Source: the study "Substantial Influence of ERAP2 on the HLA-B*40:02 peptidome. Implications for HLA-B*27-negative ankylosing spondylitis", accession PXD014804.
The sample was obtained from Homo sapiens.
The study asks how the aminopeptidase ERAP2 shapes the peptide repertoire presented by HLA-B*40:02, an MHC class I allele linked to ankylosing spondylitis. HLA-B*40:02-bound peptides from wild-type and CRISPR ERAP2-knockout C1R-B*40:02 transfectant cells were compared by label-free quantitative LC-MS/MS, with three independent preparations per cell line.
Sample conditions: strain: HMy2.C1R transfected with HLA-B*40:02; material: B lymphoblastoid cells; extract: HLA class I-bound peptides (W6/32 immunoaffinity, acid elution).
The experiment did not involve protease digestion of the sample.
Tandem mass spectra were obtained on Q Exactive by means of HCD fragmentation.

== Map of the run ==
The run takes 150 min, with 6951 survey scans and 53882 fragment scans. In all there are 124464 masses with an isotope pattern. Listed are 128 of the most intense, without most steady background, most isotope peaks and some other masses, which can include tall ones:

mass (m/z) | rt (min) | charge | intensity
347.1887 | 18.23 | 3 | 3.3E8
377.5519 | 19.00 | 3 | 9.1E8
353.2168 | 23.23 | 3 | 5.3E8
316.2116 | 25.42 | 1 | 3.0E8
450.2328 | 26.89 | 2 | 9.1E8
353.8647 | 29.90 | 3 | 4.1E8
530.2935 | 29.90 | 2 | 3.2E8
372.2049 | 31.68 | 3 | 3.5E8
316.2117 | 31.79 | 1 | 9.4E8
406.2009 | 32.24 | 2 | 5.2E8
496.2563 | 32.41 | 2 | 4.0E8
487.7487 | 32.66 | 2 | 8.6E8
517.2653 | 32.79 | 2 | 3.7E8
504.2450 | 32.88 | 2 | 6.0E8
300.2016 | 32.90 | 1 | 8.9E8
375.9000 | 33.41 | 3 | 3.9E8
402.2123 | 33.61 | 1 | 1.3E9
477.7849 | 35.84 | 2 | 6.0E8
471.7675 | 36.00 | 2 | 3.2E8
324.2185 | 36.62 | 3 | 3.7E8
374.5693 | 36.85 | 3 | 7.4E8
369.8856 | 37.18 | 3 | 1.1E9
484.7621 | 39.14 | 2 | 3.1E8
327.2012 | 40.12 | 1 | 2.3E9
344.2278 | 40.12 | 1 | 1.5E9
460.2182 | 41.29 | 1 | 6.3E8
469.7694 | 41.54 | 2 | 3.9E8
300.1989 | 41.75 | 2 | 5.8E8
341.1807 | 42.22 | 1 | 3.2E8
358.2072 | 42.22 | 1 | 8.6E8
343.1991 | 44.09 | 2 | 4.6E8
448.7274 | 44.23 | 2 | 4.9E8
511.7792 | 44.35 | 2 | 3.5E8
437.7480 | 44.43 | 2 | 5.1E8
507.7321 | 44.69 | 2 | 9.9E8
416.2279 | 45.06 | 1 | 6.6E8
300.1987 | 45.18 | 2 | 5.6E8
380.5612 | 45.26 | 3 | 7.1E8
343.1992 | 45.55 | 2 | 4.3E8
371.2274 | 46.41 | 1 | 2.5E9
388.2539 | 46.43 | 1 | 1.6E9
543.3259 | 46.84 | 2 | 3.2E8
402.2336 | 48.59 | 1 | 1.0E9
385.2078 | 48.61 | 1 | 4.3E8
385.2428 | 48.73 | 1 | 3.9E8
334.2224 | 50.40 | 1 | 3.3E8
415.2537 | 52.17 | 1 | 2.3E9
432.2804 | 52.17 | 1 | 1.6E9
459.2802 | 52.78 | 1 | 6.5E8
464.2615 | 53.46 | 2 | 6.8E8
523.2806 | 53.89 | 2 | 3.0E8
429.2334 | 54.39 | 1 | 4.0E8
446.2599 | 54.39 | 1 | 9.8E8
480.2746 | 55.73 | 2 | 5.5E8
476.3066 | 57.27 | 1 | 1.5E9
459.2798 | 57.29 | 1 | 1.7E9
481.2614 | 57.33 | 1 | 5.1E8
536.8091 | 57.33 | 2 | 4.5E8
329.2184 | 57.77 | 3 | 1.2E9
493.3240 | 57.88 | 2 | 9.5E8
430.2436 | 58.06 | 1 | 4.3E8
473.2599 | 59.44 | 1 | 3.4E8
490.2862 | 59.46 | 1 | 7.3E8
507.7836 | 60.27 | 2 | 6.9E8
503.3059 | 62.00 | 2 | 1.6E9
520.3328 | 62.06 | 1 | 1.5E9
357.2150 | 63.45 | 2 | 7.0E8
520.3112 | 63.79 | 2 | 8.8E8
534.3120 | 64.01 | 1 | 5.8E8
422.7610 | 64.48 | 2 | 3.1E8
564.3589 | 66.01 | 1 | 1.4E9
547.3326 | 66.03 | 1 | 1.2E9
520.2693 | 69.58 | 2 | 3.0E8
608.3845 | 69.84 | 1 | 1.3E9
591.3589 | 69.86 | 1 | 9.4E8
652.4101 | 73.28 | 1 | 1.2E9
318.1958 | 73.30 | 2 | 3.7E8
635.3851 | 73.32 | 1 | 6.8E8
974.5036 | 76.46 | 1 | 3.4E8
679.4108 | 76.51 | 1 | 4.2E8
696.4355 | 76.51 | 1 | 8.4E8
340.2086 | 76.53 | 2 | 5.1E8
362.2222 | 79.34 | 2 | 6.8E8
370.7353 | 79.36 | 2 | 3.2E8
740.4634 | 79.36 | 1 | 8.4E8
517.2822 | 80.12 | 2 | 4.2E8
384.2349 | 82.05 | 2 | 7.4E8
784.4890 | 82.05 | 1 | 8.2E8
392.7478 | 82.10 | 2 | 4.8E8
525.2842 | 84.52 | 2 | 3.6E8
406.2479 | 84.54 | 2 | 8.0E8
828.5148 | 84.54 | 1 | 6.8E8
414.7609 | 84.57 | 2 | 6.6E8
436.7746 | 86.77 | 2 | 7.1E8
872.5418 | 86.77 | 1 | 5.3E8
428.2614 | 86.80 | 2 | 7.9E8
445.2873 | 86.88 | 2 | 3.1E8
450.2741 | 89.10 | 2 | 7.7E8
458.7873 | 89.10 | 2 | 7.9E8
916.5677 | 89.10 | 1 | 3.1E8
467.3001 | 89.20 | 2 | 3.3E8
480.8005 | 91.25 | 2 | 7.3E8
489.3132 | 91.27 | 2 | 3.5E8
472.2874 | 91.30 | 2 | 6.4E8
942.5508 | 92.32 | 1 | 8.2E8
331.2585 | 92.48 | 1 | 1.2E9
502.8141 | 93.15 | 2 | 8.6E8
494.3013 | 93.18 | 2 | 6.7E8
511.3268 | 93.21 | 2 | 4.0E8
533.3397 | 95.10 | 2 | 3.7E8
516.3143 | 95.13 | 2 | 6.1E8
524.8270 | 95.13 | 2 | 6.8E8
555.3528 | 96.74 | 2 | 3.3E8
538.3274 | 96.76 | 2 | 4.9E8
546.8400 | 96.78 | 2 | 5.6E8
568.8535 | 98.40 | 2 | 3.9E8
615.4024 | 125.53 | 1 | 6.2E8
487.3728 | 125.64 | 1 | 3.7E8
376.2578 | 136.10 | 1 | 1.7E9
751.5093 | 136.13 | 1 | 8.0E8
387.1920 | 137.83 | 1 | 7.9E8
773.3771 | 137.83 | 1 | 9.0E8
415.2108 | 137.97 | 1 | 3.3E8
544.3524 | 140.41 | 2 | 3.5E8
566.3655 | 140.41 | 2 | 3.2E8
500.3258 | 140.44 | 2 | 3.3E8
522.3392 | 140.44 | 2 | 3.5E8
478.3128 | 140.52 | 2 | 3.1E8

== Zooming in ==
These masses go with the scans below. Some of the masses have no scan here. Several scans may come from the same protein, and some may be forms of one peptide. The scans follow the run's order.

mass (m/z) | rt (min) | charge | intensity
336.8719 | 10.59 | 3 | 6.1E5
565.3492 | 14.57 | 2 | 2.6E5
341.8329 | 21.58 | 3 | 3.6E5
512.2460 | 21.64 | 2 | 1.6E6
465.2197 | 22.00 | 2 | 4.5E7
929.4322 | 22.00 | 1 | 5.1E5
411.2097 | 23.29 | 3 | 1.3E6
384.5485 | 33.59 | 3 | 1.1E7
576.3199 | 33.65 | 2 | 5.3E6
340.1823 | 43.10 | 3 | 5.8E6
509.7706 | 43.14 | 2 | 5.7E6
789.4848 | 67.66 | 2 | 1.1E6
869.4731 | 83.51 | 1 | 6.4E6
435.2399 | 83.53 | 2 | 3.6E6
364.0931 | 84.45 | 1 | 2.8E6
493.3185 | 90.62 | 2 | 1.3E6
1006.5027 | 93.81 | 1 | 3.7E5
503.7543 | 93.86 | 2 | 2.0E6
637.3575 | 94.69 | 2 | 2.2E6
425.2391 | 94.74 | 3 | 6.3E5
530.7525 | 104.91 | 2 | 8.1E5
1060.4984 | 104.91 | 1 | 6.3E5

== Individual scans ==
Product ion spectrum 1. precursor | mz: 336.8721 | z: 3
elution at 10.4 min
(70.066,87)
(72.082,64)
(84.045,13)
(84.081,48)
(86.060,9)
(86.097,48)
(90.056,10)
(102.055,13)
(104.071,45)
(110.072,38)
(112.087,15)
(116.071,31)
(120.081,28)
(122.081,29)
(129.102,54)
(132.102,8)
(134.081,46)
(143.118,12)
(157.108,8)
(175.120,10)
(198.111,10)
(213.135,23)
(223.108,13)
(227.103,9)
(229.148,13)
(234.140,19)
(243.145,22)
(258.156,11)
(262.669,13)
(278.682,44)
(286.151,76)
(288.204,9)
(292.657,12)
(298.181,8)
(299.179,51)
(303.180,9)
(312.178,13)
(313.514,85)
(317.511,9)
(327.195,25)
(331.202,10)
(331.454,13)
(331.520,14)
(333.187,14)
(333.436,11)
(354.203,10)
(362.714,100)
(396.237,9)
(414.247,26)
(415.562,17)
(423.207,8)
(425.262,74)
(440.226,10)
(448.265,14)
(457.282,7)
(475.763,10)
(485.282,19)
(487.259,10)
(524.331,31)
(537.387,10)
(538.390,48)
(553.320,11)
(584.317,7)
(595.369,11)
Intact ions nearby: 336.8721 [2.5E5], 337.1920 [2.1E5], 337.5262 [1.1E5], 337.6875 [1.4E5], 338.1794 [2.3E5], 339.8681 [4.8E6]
Best hit: REKAVHRL
Probability correct: 90%
From: Ribosome biogenesis protein NOP53 (NOP53, Q9NZM5)
Peak annotations: 132.102: y1 | 288.204: y2 | 425.262: y3 | 213.135: y3²⁺ | 524.331: y4 | 262.669: y4²⁺ | 595.369: y5 | 286.151: b2 | 414.247: b3 | 485.282: b4 | 243.145: b4²⁺ | 396.237: b3-H2O | 234.140: b4-H2O²⁺ | 258.156: a2 | 331.202: p-NH3³⁺ | 72.082: V immonium | 84.045: E-H2O immonium | 84.081: K-NH3 immonium | 86.097: L/I immonium | 102.055: E immonium | 110.072: H immonium | 112.087: R-NH3 immonium

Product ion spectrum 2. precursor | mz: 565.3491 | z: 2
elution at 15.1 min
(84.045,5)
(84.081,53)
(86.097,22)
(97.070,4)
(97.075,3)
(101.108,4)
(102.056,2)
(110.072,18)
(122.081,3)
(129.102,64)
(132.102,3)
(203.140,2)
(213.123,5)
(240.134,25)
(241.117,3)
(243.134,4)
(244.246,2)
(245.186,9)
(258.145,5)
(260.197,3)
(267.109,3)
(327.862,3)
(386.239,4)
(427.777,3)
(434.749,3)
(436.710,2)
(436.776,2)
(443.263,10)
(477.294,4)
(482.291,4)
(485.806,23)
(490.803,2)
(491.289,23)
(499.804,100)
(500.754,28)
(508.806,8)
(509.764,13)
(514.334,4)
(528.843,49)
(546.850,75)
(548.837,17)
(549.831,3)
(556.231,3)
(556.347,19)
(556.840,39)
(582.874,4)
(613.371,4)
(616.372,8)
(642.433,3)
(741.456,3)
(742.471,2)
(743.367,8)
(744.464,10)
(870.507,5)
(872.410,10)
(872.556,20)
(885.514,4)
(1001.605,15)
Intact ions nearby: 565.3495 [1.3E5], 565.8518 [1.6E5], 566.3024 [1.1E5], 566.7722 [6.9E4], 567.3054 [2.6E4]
Best hit: KEKKKNELL
Probability correct: 99%
From: Deoxynucleotidyltransferase terminal-interacting protein 2 (DNTTIP2, Q5QJE6)
Peak annotations: 132.102: y1 | 245.186: y2 | 616.372: y5 | 744.464: y6 | 872.556: y7 | 436.776: y7²⁺ | 1001.605: y8 | 258.145: b2 | 386.239: b3 | 514.334: b4 | 642.433: b5 | 885.514: b7 | 443.263: b7²⁺ | 499.804: b8²⁺ | 427.777: y7-H2O²⁺ | 240.134: b2-H2O | 241.117: b2-NH3 | 434.749: b7-NH3²⁺ | 490.803: b8-H2O²⁺ | 491.289: b8-NH3²⁺ | 101.108: a1 | 556.347: p-H2O²⁺ | 556.840: p-NH3²⁺ | 243.134: int. EL | 84.045: E-H2O immonium | 84.081: K-NH3 immonium | 86.097: L/I immonium | 102.056: E immonium

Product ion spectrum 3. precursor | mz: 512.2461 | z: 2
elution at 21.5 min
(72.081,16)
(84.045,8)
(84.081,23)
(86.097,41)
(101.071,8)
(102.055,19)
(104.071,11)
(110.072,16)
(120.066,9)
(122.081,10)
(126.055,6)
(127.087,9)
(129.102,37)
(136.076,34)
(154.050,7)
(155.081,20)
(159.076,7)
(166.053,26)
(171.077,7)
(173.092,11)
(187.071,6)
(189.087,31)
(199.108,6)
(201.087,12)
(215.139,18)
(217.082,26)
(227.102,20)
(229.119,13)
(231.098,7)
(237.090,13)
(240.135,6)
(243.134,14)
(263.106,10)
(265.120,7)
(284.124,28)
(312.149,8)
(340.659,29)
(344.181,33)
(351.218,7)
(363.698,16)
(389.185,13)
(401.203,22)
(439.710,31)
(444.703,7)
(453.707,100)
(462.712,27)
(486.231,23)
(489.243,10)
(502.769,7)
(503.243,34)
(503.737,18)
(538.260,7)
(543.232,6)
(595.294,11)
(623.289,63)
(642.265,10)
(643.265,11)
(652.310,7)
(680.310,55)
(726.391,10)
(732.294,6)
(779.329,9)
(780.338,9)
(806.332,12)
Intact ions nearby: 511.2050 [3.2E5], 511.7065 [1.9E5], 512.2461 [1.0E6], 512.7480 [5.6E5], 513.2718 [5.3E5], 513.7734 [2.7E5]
Best hit: REAEHGPEV
Probability correct: 99%
From: Mdm2-binding protein (MTBP, Q96DY7)
Peak annotations: 344.181: y3 | 401.203: y4 | 538.260: y5 | 486.231: b4 | 623.289: b5 | 312.149: b5²⁺ | 680.310: b6 | 340.659: b6²⁺ | 389.185: b7²⁺ | 453.707: b8²⁺ | 229.119: y2-H2O | 444.703: b8-H2O²⁺ | 595.294: a5 | 503.243: p-H2O²⁺ | 503.737: p-NH3²⁺ | 284.124: int. GPE | 72.081: V immonium | 84.045: E-H2O immonium | 102.055: E immonium | 110.072: H immonium

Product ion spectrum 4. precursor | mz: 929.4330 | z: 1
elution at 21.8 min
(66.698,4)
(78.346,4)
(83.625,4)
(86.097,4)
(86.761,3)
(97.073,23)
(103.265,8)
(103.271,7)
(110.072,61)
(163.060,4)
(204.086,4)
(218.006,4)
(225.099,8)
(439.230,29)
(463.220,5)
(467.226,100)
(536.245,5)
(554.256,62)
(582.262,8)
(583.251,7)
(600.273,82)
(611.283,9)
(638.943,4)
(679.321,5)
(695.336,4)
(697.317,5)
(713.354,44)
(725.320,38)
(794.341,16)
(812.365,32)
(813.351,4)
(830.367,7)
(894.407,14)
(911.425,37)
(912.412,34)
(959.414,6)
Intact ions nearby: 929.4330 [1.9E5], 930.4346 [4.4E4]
Best hit: SEIHSGNSV
Probability correct: 99%
From: B-cell receptor CD22 (CD22, P20273)
Peak annotations: 463.220: y5 | 600.273: y6 | 713.354: y7 | 467.226: b4 | 554.256: b5 | 611.283: b6 | 725.320: b7 | 812.365: b8 | 582.262: y6-H2O | 583.251: y6-NH3 | 695.336: y7-H2O | 536.245: b5-H2O | 794.341: b8-H2O | 439.230: a4 | 911.425: p-H2O | 912.412: p-NH3 | 225.099: int. HS | 86.097: L/I immonium | 110.072: H immonium

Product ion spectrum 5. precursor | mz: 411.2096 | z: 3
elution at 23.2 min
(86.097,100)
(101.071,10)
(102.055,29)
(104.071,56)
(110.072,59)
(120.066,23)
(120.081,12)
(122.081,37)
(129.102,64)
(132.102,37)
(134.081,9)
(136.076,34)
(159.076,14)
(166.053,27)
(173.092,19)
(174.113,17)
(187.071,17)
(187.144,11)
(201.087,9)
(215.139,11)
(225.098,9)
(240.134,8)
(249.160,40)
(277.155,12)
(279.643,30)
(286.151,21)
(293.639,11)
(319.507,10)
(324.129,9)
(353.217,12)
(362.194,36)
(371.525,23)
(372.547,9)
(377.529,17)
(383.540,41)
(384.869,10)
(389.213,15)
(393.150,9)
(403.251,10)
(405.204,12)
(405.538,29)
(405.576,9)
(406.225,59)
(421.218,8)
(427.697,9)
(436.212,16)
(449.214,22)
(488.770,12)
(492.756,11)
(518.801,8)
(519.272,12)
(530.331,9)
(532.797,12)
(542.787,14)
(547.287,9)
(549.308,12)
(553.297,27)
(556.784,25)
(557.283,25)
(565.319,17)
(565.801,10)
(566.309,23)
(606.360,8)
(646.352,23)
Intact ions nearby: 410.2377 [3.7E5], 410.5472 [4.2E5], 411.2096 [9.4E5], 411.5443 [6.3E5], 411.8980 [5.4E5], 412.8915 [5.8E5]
Best hit: REYHERLQT
Probability correct: 99%
From: Histone acetyltransferase type B catalytic subunit (HAT1, O14929)
Peak annotations: 120.066: y1 | 646.352: y5 | 286.151: b2 | 449.214: b3 | 293.639: b4²⁺ | 436.212: b6²⁺ | 492.756: b7²⁺ | 556.784: b8²⁺ | 102.055: y1-H2O | 427.697: b6-NH3²⁺ | 421.218: a3 | 405.204: p-H2O³⁺ | 405.538: p-NH3³⁺ | 86.097: L/I immonium | 101.071: Q immonium | 110.072: H immonium | 136.076: Y immonium | 557.283: b8²⁺ iso1

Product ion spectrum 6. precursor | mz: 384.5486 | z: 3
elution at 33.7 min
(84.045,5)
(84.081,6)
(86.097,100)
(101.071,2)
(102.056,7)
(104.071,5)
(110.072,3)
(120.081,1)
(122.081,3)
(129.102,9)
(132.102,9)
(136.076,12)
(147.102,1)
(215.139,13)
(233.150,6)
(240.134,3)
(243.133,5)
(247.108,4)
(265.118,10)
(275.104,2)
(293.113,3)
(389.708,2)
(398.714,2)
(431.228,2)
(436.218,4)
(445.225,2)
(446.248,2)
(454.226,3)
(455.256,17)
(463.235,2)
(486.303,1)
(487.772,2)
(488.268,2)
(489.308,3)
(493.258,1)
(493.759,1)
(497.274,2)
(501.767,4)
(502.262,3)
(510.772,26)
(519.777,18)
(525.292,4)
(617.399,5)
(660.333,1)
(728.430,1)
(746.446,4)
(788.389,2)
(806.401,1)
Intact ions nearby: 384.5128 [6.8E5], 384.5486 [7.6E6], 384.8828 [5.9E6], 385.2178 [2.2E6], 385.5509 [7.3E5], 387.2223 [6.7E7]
Best hit: IEYEKKQTL
Probability correct: 99%
From: BTB/POZ domain-containing protein 1 (BTBD1, Q9H0C5)
Peak annotations: 132.102: y1 | 233.150: y2 | 489.308: y4 | 617.399: y5 | 746.446: y6 | 455.256: y7²⁺ | 519.777: y8²⁺ | 243.133: b2 | 510.772: b8²⁺ | 728.430: y6-H2O | 446.248: y7-H2O²⁺ | 501.767: b8-H2O²⁺ | 502.262: b8-NH3²⁺ | 215.139: a2 | 265.118: int. EY-CO | 275.104: int. EY-H2O | 293.113: int. EY | 486.303: int. KKQT | 84.045: E-H2O immonium | 84.081: K-NH3 immonium | 86.097: L/I immonium | 101.071: Q immonium | 102.056: E immonium | 136.076: Y immonium

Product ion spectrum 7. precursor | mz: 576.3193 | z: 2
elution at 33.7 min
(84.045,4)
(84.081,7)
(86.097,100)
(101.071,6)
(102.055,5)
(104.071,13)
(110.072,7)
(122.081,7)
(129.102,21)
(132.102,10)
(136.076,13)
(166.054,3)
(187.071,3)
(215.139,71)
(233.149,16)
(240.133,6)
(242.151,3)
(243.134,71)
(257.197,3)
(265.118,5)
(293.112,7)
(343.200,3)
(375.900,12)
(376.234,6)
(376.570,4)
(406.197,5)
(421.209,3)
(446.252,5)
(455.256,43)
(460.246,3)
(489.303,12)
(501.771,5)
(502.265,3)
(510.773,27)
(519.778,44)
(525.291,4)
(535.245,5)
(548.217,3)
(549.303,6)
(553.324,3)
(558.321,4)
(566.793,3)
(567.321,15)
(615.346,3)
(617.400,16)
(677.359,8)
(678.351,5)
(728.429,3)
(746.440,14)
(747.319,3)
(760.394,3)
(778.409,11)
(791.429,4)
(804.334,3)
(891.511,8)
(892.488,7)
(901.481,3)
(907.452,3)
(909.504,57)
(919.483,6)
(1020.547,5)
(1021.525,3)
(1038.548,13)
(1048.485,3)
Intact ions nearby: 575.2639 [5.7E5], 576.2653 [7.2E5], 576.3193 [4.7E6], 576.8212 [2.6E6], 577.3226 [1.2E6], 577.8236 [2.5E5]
The same neutral mass as scan 6, at another charge and at about the same time. The peaks in common include that scan's b8²⁺, y1, y2, y4, y5, y6, y7²⁺ and y8²⁺.
Best hit: IEYEKKQTL
Probability correct: 99%
From: BTB/POZ domain-containing protein 1 (BTBD1, Q9H0C5)
Peak annotations: 132.102: y1 | 233.149: y2 | 489.303: y4 | 617.400: y5 | 746.440: y6 | 909.504: y7 | 455.256: y7²⁺ | 1038.548: y8 | 519.778: y8²⁺ | 243.134: b2 | 406.197: b3 | 535.245: b4 | 791.429: b6 | 919.483: b7 | 460.246: b7²⁺ | 510.773: b8²⁺ | 343.200: y3-H2O | 728.429: y6-H2O | 446.252: y7-H2O²⁺ | 1021.525: y8-NH3 | 901.481: b7-H2O | 501.771: b8-H2O²⁺ | 215.139: a2 | 257.197: int. KK | 265.118: int. EY-CO | 293.112: int. EY | 421.209: int. YEK | 549.303: int. YEKK | 84.045: E-H2O immonium | 84.081: K-NH3 immonium | 86.097: L/I immonium | 101.071: Q immonium | 102.055: E immonium | 136.076: Y immonium

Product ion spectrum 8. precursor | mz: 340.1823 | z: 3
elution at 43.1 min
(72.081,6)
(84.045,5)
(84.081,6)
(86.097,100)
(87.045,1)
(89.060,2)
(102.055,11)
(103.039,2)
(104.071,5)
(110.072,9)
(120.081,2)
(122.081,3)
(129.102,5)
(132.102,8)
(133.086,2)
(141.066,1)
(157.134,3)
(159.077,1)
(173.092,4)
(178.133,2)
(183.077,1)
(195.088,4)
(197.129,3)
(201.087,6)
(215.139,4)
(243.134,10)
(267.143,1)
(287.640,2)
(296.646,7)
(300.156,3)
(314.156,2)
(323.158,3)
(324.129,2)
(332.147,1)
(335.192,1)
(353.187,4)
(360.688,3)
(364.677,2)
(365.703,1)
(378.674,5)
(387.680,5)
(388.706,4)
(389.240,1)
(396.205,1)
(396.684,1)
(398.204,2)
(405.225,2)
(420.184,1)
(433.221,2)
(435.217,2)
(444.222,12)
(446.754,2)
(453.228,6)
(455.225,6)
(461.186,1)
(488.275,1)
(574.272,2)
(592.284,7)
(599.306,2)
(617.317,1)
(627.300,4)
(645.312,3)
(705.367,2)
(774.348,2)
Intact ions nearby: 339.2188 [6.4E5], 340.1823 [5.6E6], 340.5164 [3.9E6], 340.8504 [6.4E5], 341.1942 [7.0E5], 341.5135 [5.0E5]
Best hit: IEALHGHEL
Probability correct: 99%
From: RNA-binding protein 14 (RBM14, Q96PK6)
Peak annotations: 132.102: y1 | 398.204: y3 | 455.225: y4 | 592.284: y5 | 296.646: y5²⁺ | 705.367: y6 | 353.187: y6²⁺ | 388.706: y7²⁺ | 453.228: y8²⁺ | 243.134: b2 | 444.222: b8²⁺ | 574.272: y5-H2O | 287.640: y5-H2O²⁺ | 435.217: b8-H2O²⁺ | 215.139: a2 | 173.092: int. EA-CO | 183.077: int. EA-H2O | 195.088: int. HG | 201.087: int. EA | 324.129: int. GHE | 332.147: int. HGH | 461.186: int. HGHE | 84.045: E-H2O immonium | 86.097: L/I immonium | 102.055: E immonium | 110.072: H immonium

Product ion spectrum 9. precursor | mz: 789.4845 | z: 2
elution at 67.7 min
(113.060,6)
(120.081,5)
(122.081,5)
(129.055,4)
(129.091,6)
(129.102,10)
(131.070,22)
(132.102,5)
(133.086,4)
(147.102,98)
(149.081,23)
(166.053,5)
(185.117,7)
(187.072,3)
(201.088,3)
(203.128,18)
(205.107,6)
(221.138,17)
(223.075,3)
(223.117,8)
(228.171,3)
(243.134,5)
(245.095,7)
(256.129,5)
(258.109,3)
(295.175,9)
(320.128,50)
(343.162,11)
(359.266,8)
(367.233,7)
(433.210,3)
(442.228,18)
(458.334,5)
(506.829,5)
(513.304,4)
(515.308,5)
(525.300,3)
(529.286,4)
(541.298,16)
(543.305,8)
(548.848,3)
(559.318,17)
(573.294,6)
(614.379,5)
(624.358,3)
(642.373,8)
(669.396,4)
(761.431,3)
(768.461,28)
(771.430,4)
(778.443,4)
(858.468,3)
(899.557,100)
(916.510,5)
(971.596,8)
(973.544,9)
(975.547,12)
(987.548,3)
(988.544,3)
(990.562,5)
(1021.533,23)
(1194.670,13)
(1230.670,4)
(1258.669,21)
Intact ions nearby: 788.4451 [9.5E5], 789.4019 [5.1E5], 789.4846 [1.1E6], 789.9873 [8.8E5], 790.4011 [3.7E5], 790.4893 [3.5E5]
Best hit: no confident match

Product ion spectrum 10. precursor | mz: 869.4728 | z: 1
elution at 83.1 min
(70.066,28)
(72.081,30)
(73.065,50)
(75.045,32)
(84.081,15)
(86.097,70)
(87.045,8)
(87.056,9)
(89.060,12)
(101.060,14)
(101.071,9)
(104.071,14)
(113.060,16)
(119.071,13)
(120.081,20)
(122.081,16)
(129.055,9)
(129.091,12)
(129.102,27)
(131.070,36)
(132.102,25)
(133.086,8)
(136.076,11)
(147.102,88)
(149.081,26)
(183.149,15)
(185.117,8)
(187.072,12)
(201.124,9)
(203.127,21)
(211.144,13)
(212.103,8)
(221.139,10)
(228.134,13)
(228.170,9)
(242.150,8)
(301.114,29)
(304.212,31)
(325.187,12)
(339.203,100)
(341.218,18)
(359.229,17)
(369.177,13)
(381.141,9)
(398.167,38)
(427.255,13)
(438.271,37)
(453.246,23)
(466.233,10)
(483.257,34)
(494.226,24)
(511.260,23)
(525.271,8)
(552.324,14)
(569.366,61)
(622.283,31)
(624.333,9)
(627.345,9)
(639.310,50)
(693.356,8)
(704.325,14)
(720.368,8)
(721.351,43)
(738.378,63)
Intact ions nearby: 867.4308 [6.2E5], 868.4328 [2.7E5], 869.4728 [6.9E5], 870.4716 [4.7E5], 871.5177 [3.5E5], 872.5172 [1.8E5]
Best hit: GENPLQVL
Probability correct: 99%
From: Small ribosomal subunit protein uS7 (RPS5, P46782)
Peak annotations: 132.102: y1 | 359.229: y3 | 569.366: y5 | 187.072: b2 | 301.114: b3 | 398.167: b4 | 639.310: b6 | 738.378: b7 | 341.218: y3-H2O | 381.141: b4-NH3 | 494.226: b5-NH3 | 622.283: b6-NH3 | 720.368: b7-H2O | 721.351: b7-NH3 | 325.187: int. NPL | 339.203: int. PLQ | 438.271: int. PLQV | 453.246: int. NPLQ | 70.066: P immonium | 72.081: V immonium | 86.097: L/I immonium | 87.056: N immonium | 101.071: Q immonium

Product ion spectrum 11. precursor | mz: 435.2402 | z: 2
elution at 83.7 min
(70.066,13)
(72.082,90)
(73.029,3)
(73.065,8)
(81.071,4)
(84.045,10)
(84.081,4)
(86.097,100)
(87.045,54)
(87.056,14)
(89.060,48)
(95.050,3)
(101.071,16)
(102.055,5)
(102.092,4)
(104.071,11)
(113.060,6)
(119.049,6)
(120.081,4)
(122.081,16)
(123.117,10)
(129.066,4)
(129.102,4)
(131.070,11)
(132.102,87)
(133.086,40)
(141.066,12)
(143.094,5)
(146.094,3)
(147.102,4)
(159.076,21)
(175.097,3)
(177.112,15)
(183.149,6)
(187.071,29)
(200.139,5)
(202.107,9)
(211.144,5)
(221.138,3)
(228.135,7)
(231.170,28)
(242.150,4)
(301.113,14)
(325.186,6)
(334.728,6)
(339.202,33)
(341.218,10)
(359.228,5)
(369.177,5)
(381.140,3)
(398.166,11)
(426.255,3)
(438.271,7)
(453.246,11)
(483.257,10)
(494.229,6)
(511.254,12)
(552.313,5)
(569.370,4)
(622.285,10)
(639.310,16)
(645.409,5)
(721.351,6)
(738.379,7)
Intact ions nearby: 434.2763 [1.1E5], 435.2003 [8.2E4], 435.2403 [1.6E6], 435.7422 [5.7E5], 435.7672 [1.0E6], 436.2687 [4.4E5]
The same neutral mass as scan 10, in a different charge state. The peaks in common include scan 10's b2, b3, b4, b6, b7, y1, y3 and y5.
Best hit: GENPLQVL
Probability correct: 99%
From: Small ribosomal subunit protein uS7 (RPS5, P46782)
Peak annotations: 132.102: y1 | 231.170: y2 | 359.228: y3 | 569.370: y5 | 187.071: b2 | 301.113: b3 | 398.166: b4 | 511.254: b5 | 639.310: b6 | 738.379: b7 | 341.218: y3-H2O | 381.140: b4-NH3 | 494.229: b5-NH3 | 622.285: b6-NH3 | 721.351: b7-NH3 | 159.076: a2 | 483.257: a5 | 183.149: int. PL-CO | 200.139: int. QV-CO | 211.144: int. PL | 228.135: int. QV | 242.150: int. LQ | 325.186: int. NPL | 339.202: int. PLQ | 438.271: int. PLQV | 453.246: int. NPLQ | 70.066: P immonium | 72.082: V immonium | 84.045: E-H2O immonium | 86.097: L/I immonium | 87.056: N immonium | 101.071: Q immonium | 102.055: E immonium

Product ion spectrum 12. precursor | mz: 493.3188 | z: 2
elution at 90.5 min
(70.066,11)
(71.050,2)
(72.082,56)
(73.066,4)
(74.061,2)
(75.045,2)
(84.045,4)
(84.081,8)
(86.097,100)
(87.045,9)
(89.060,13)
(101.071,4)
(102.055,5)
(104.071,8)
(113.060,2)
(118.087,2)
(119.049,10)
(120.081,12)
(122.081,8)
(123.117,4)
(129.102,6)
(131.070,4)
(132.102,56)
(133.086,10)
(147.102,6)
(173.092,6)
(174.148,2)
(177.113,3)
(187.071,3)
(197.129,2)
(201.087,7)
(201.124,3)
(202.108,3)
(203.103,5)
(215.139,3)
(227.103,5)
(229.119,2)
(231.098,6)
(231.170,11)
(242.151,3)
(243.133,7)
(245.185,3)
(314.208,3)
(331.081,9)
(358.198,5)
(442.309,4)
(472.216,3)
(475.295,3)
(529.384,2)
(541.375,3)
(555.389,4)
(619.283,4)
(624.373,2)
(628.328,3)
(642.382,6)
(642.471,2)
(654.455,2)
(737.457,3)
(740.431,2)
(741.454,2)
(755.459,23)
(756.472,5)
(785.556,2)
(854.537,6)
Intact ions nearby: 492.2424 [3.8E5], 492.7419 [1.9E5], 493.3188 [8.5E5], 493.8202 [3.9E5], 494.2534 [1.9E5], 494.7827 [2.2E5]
Best hit: AELKSLLVL
Probability correct: 98%
From: Mdm2-binding protein (MTBP, Q96DY7)
Peak annotations: 132.102: y1 | 231.170: y2 | 785.556: y7 | 201.087: b2 | 642.382: b6 | 854.537: b8 | 654.455: y6-H2O | 624.373: b6-H2O | 737.457: b7-H2O | 173.092: a2 | 201.124: int. SL | 215.139: int. EL-CO | 243.133: int. EL | 314.208: int. SLL | 72.082: V immonium | 84.045: E-H2O immonium | 84.081: K-NH3 immonium | 86.097: L/I immonium | 102.055: E immonium

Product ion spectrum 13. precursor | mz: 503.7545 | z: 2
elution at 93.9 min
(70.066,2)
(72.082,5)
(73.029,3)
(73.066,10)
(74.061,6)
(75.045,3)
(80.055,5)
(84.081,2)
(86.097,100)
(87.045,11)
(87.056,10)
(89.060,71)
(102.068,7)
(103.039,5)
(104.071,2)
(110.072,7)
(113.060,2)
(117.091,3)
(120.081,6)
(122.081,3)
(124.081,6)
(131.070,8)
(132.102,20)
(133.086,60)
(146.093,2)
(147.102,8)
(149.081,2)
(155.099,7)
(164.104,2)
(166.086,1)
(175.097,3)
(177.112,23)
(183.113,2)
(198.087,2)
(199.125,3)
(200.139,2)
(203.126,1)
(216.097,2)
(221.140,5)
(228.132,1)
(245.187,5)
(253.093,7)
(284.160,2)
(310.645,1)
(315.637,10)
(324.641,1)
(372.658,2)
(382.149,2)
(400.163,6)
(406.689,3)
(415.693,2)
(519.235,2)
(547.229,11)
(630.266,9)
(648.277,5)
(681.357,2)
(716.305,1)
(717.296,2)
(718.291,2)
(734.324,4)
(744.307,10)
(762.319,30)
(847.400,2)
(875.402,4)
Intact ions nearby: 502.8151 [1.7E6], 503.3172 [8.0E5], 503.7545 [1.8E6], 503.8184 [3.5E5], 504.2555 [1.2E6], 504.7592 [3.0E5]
Best hit: HDFFTNIL
Probability correct: 95%
From: Exportin-6 (XPO6, Q96QU8)
Peak annotations: 132.102: y1 | 245.187: y2 | 253.093: b2 | 400.163: b3 | 547.229: b4 | 648.277: b5 | 324.641: b5²⁺ | 762.319: b6 | 875.402: b7 | 382.149: b3-H2O | 630.266: b5-H2O | 315.637: b5-H2O²⁺ | 744.307: b6-H2O | 372.658: b6-H2O²⁺ | 519.235: a4 | 734.324: a6 | 198.087: int. TN-H2O | 216.097: int. TN | 74.061: T immonium | 86.097: L/I immonium | 87.056: N immonium | 110.072: H immonium | 120.081: F immonium

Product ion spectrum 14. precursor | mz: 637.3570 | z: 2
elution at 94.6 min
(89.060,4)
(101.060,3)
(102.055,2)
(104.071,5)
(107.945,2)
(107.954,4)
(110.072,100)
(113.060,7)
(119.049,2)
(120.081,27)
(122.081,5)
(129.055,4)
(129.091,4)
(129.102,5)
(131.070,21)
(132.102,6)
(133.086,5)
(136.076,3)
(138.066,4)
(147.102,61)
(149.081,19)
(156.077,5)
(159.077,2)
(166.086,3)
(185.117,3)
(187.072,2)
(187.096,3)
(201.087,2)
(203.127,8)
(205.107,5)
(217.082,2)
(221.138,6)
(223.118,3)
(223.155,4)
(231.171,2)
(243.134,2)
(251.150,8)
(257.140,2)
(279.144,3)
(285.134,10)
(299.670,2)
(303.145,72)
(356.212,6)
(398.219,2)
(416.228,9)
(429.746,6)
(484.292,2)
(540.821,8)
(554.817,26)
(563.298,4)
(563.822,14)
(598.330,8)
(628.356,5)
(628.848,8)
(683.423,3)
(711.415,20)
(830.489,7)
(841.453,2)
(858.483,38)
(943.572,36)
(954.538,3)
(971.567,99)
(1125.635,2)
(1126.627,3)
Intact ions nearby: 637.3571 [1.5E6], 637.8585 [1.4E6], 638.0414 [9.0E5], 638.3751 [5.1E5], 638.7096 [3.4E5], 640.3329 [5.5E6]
Best hit: REVVNLFLHF
Probability correct: 99%
From: BTB/POZ domain-containing protein 1 (BTBD1, Q9H0C5)
Peak annotations: 166.086: y1 | 303.145: y2 | 416.228: y3 | 563.298: y4 | 484.292: b4 | 598.330: b5 | 299.670: b5²⁺ | 711.415: b6 | 356.212: b6²⁺ | 858.483: b7 | 429.746: b7²⁺ | 971.567: b8 | 554.817: b9²⁺ | 285.134: y2-H2O | 398.219: y3-H2O | 841.453: b7-NH3 | 954.538: b8-NH3 | 683.423: a6 | 830.489: a7 | 943.572: a8 | 628.356: p-H2O²⁺ | 628.848: p-NH3²⁺ | 223.155: int. LH-CO | 251.150: int. LH | 102.055: E immonium | 110.072: H immonium | 120.081: F immonium

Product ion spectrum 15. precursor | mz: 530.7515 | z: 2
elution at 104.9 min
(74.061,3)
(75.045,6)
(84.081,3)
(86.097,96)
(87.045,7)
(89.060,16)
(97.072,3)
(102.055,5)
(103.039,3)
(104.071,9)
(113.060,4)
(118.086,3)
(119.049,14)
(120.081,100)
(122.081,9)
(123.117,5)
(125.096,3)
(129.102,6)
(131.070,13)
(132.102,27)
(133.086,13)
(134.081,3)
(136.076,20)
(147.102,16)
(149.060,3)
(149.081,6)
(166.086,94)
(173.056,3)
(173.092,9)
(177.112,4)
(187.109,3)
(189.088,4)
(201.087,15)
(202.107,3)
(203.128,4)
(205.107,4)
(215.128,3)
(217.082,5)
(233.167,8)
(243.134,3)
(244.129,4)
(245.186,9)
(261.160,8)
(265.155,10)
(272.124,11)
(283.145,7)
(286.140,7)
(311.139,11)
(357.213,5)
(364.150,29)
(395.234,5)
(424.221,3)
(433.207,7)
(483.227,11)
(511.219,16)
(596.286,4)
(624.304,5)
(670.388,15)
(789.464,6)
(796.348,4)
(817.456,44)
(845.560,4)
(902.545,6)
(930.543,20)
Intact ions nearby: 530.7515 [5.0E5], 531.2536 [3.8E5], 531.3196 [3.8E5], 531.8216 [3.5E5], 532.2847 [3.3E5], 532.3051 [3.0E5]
Best hit: AEYFIGDVF
Probability correct: 99%
From: Exportin-6 (XPO6, Q96QU8)
Peak annotations: 166.086: y1 | 265.155: y2 | 201.087: b2 | 364.150: b3 | 511.219: b4 | 624.304: b5 | 796.348: b7 | 173.092: a2 | 483.227: a4 | 173.056: int. GD | 261.160: int. FI | 272.124: int. GDV | 283.145: int. YF-CO | 286.140: int. IGD | 311.139: int. YF | 424.221: int. YFI | 433.207: int. FIGD | 86.097: L/I immonium | 102.055: E immonium | 120.081: F immonium | 136.076: Y immonium

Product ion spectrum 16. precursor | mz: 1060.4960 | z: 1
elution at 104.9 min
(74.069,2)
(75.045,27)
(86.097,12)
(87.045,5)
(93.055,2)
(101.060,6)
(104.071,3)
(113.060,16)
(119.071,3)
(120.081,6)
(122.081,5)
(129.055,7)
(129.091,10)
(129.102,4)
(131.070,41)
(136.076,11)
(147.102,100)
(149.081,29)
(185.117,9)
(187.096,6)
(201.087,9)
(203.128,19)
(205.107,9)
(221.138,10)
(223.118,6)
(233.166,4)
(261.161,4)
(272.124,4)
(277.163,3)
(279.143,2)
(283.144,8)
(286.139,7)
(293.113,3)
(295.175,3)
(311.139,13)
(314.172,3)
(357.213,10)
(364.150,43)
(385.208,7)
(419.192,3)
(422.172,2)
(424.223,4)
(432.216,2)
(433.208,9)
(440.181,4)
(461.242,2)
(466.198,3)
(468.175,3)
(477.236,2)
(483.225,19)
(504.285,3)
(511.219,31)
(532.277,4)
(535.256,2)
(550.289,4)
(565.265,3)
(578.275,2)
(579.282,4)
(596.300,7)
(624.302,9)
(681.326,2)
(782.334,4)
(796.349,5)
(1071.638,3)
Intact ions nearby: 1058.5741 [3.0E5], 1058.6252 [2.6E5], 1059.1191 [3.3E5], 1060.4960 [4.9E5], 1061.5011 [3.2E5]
The same neutral mass as scan 15, in a different charge state and at about the same time. Shared peaks include scan 15's b2, b3, b4, b5 and b7.
Best hit: AEYFIGDVF
Probability correct: 99%
From: Exportin-6 (XPO6, Q96QU8)
Peak annotations: 550.289: y5 | 201.087: b2 | 364.150: b3 | 511.219: b4 | 624.302: b5 | 681.326: b6 | 796.349: b7 | 419.192: y4-H2O | 532.277: y5-H2O | 483.225: a4 | 272.124: int. GDV | 286.139: int. IGD | 385.208: int. IGDV | 422.172: int. EYF-H2O | 424.223: int. YFI | 433.208: int. FIGD | 440.181: int. EYF | 86.097: L/I immonium | 120.081: F immonium | 136.076: Y immonium

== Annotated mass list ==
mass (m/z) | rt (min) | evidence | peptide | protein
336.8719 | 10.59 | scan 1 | REKAVHRL | NOP53
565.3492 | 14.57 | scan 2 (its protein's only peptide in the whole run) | KEKKKNELL | DNTTIP2 (rests on one peptide)
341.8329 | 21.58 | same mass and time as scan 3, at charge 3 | REAEHGPEV | MTBP
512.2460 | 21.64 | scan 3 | REAEHGPEV | MTBP
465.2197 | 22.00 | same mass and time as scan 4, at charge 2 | SEIHSGNSV | CD22
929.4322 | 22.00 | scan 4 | SEIHSGNSV | CD22
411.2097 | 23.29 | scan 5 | REYHERLQT | HAT1
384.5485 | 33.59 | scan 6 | IEYEKKQTL | BTBD1
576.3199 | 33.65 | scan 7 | IEYEKKQTL | BTBD1
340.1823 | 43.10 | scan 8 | IEALHGHEL | RBM14
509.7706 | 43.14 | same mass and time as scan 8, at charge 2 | IEALHGHEL | RBM14
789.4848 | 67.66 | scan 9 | unlabelled | -
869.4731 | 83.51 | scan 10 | GENPLQVL | RPS5
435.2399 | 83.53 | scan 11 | GENPLQVL | RPS5
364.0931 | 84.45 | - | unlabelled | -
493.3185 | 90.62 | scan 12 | AELKSLLVL | MTBP
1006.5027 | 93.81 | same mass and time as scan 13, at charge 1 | HDFFTNIL | XPO6
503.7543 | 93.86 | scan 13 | HDFFTNIL | XPO6
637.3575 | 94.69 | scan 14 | REVVNLFLHF | BTBD1
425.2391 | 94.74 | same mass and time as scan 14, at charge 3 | REVVNLFLHF | BTBD1
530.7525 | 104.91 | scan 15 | AEYFIGDVF | XPO6
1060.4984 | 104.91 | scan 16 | AEYFIGDVF | XPO6

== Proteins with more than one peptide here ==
- Scans 3 and 12: 2 peptides of Mdm2-binding protein (MTBP, Q96DY7). These scans cover residues 21-29 and 497-505 of its 904 residues.
- Scans 6, 7 and 14: 2 peptides of BTB/POZ domain-containing protein 1 (BTBD1, Q9H0C5). These scans cover residues 298-307 and 383-391 of its 482 residues.
- Scans 13, 15 and 16: 2 peptides of Exportin-6 (XPO6, Q96QU8). These scans cover residues 127-134 and 568-576 of its 1125 residues.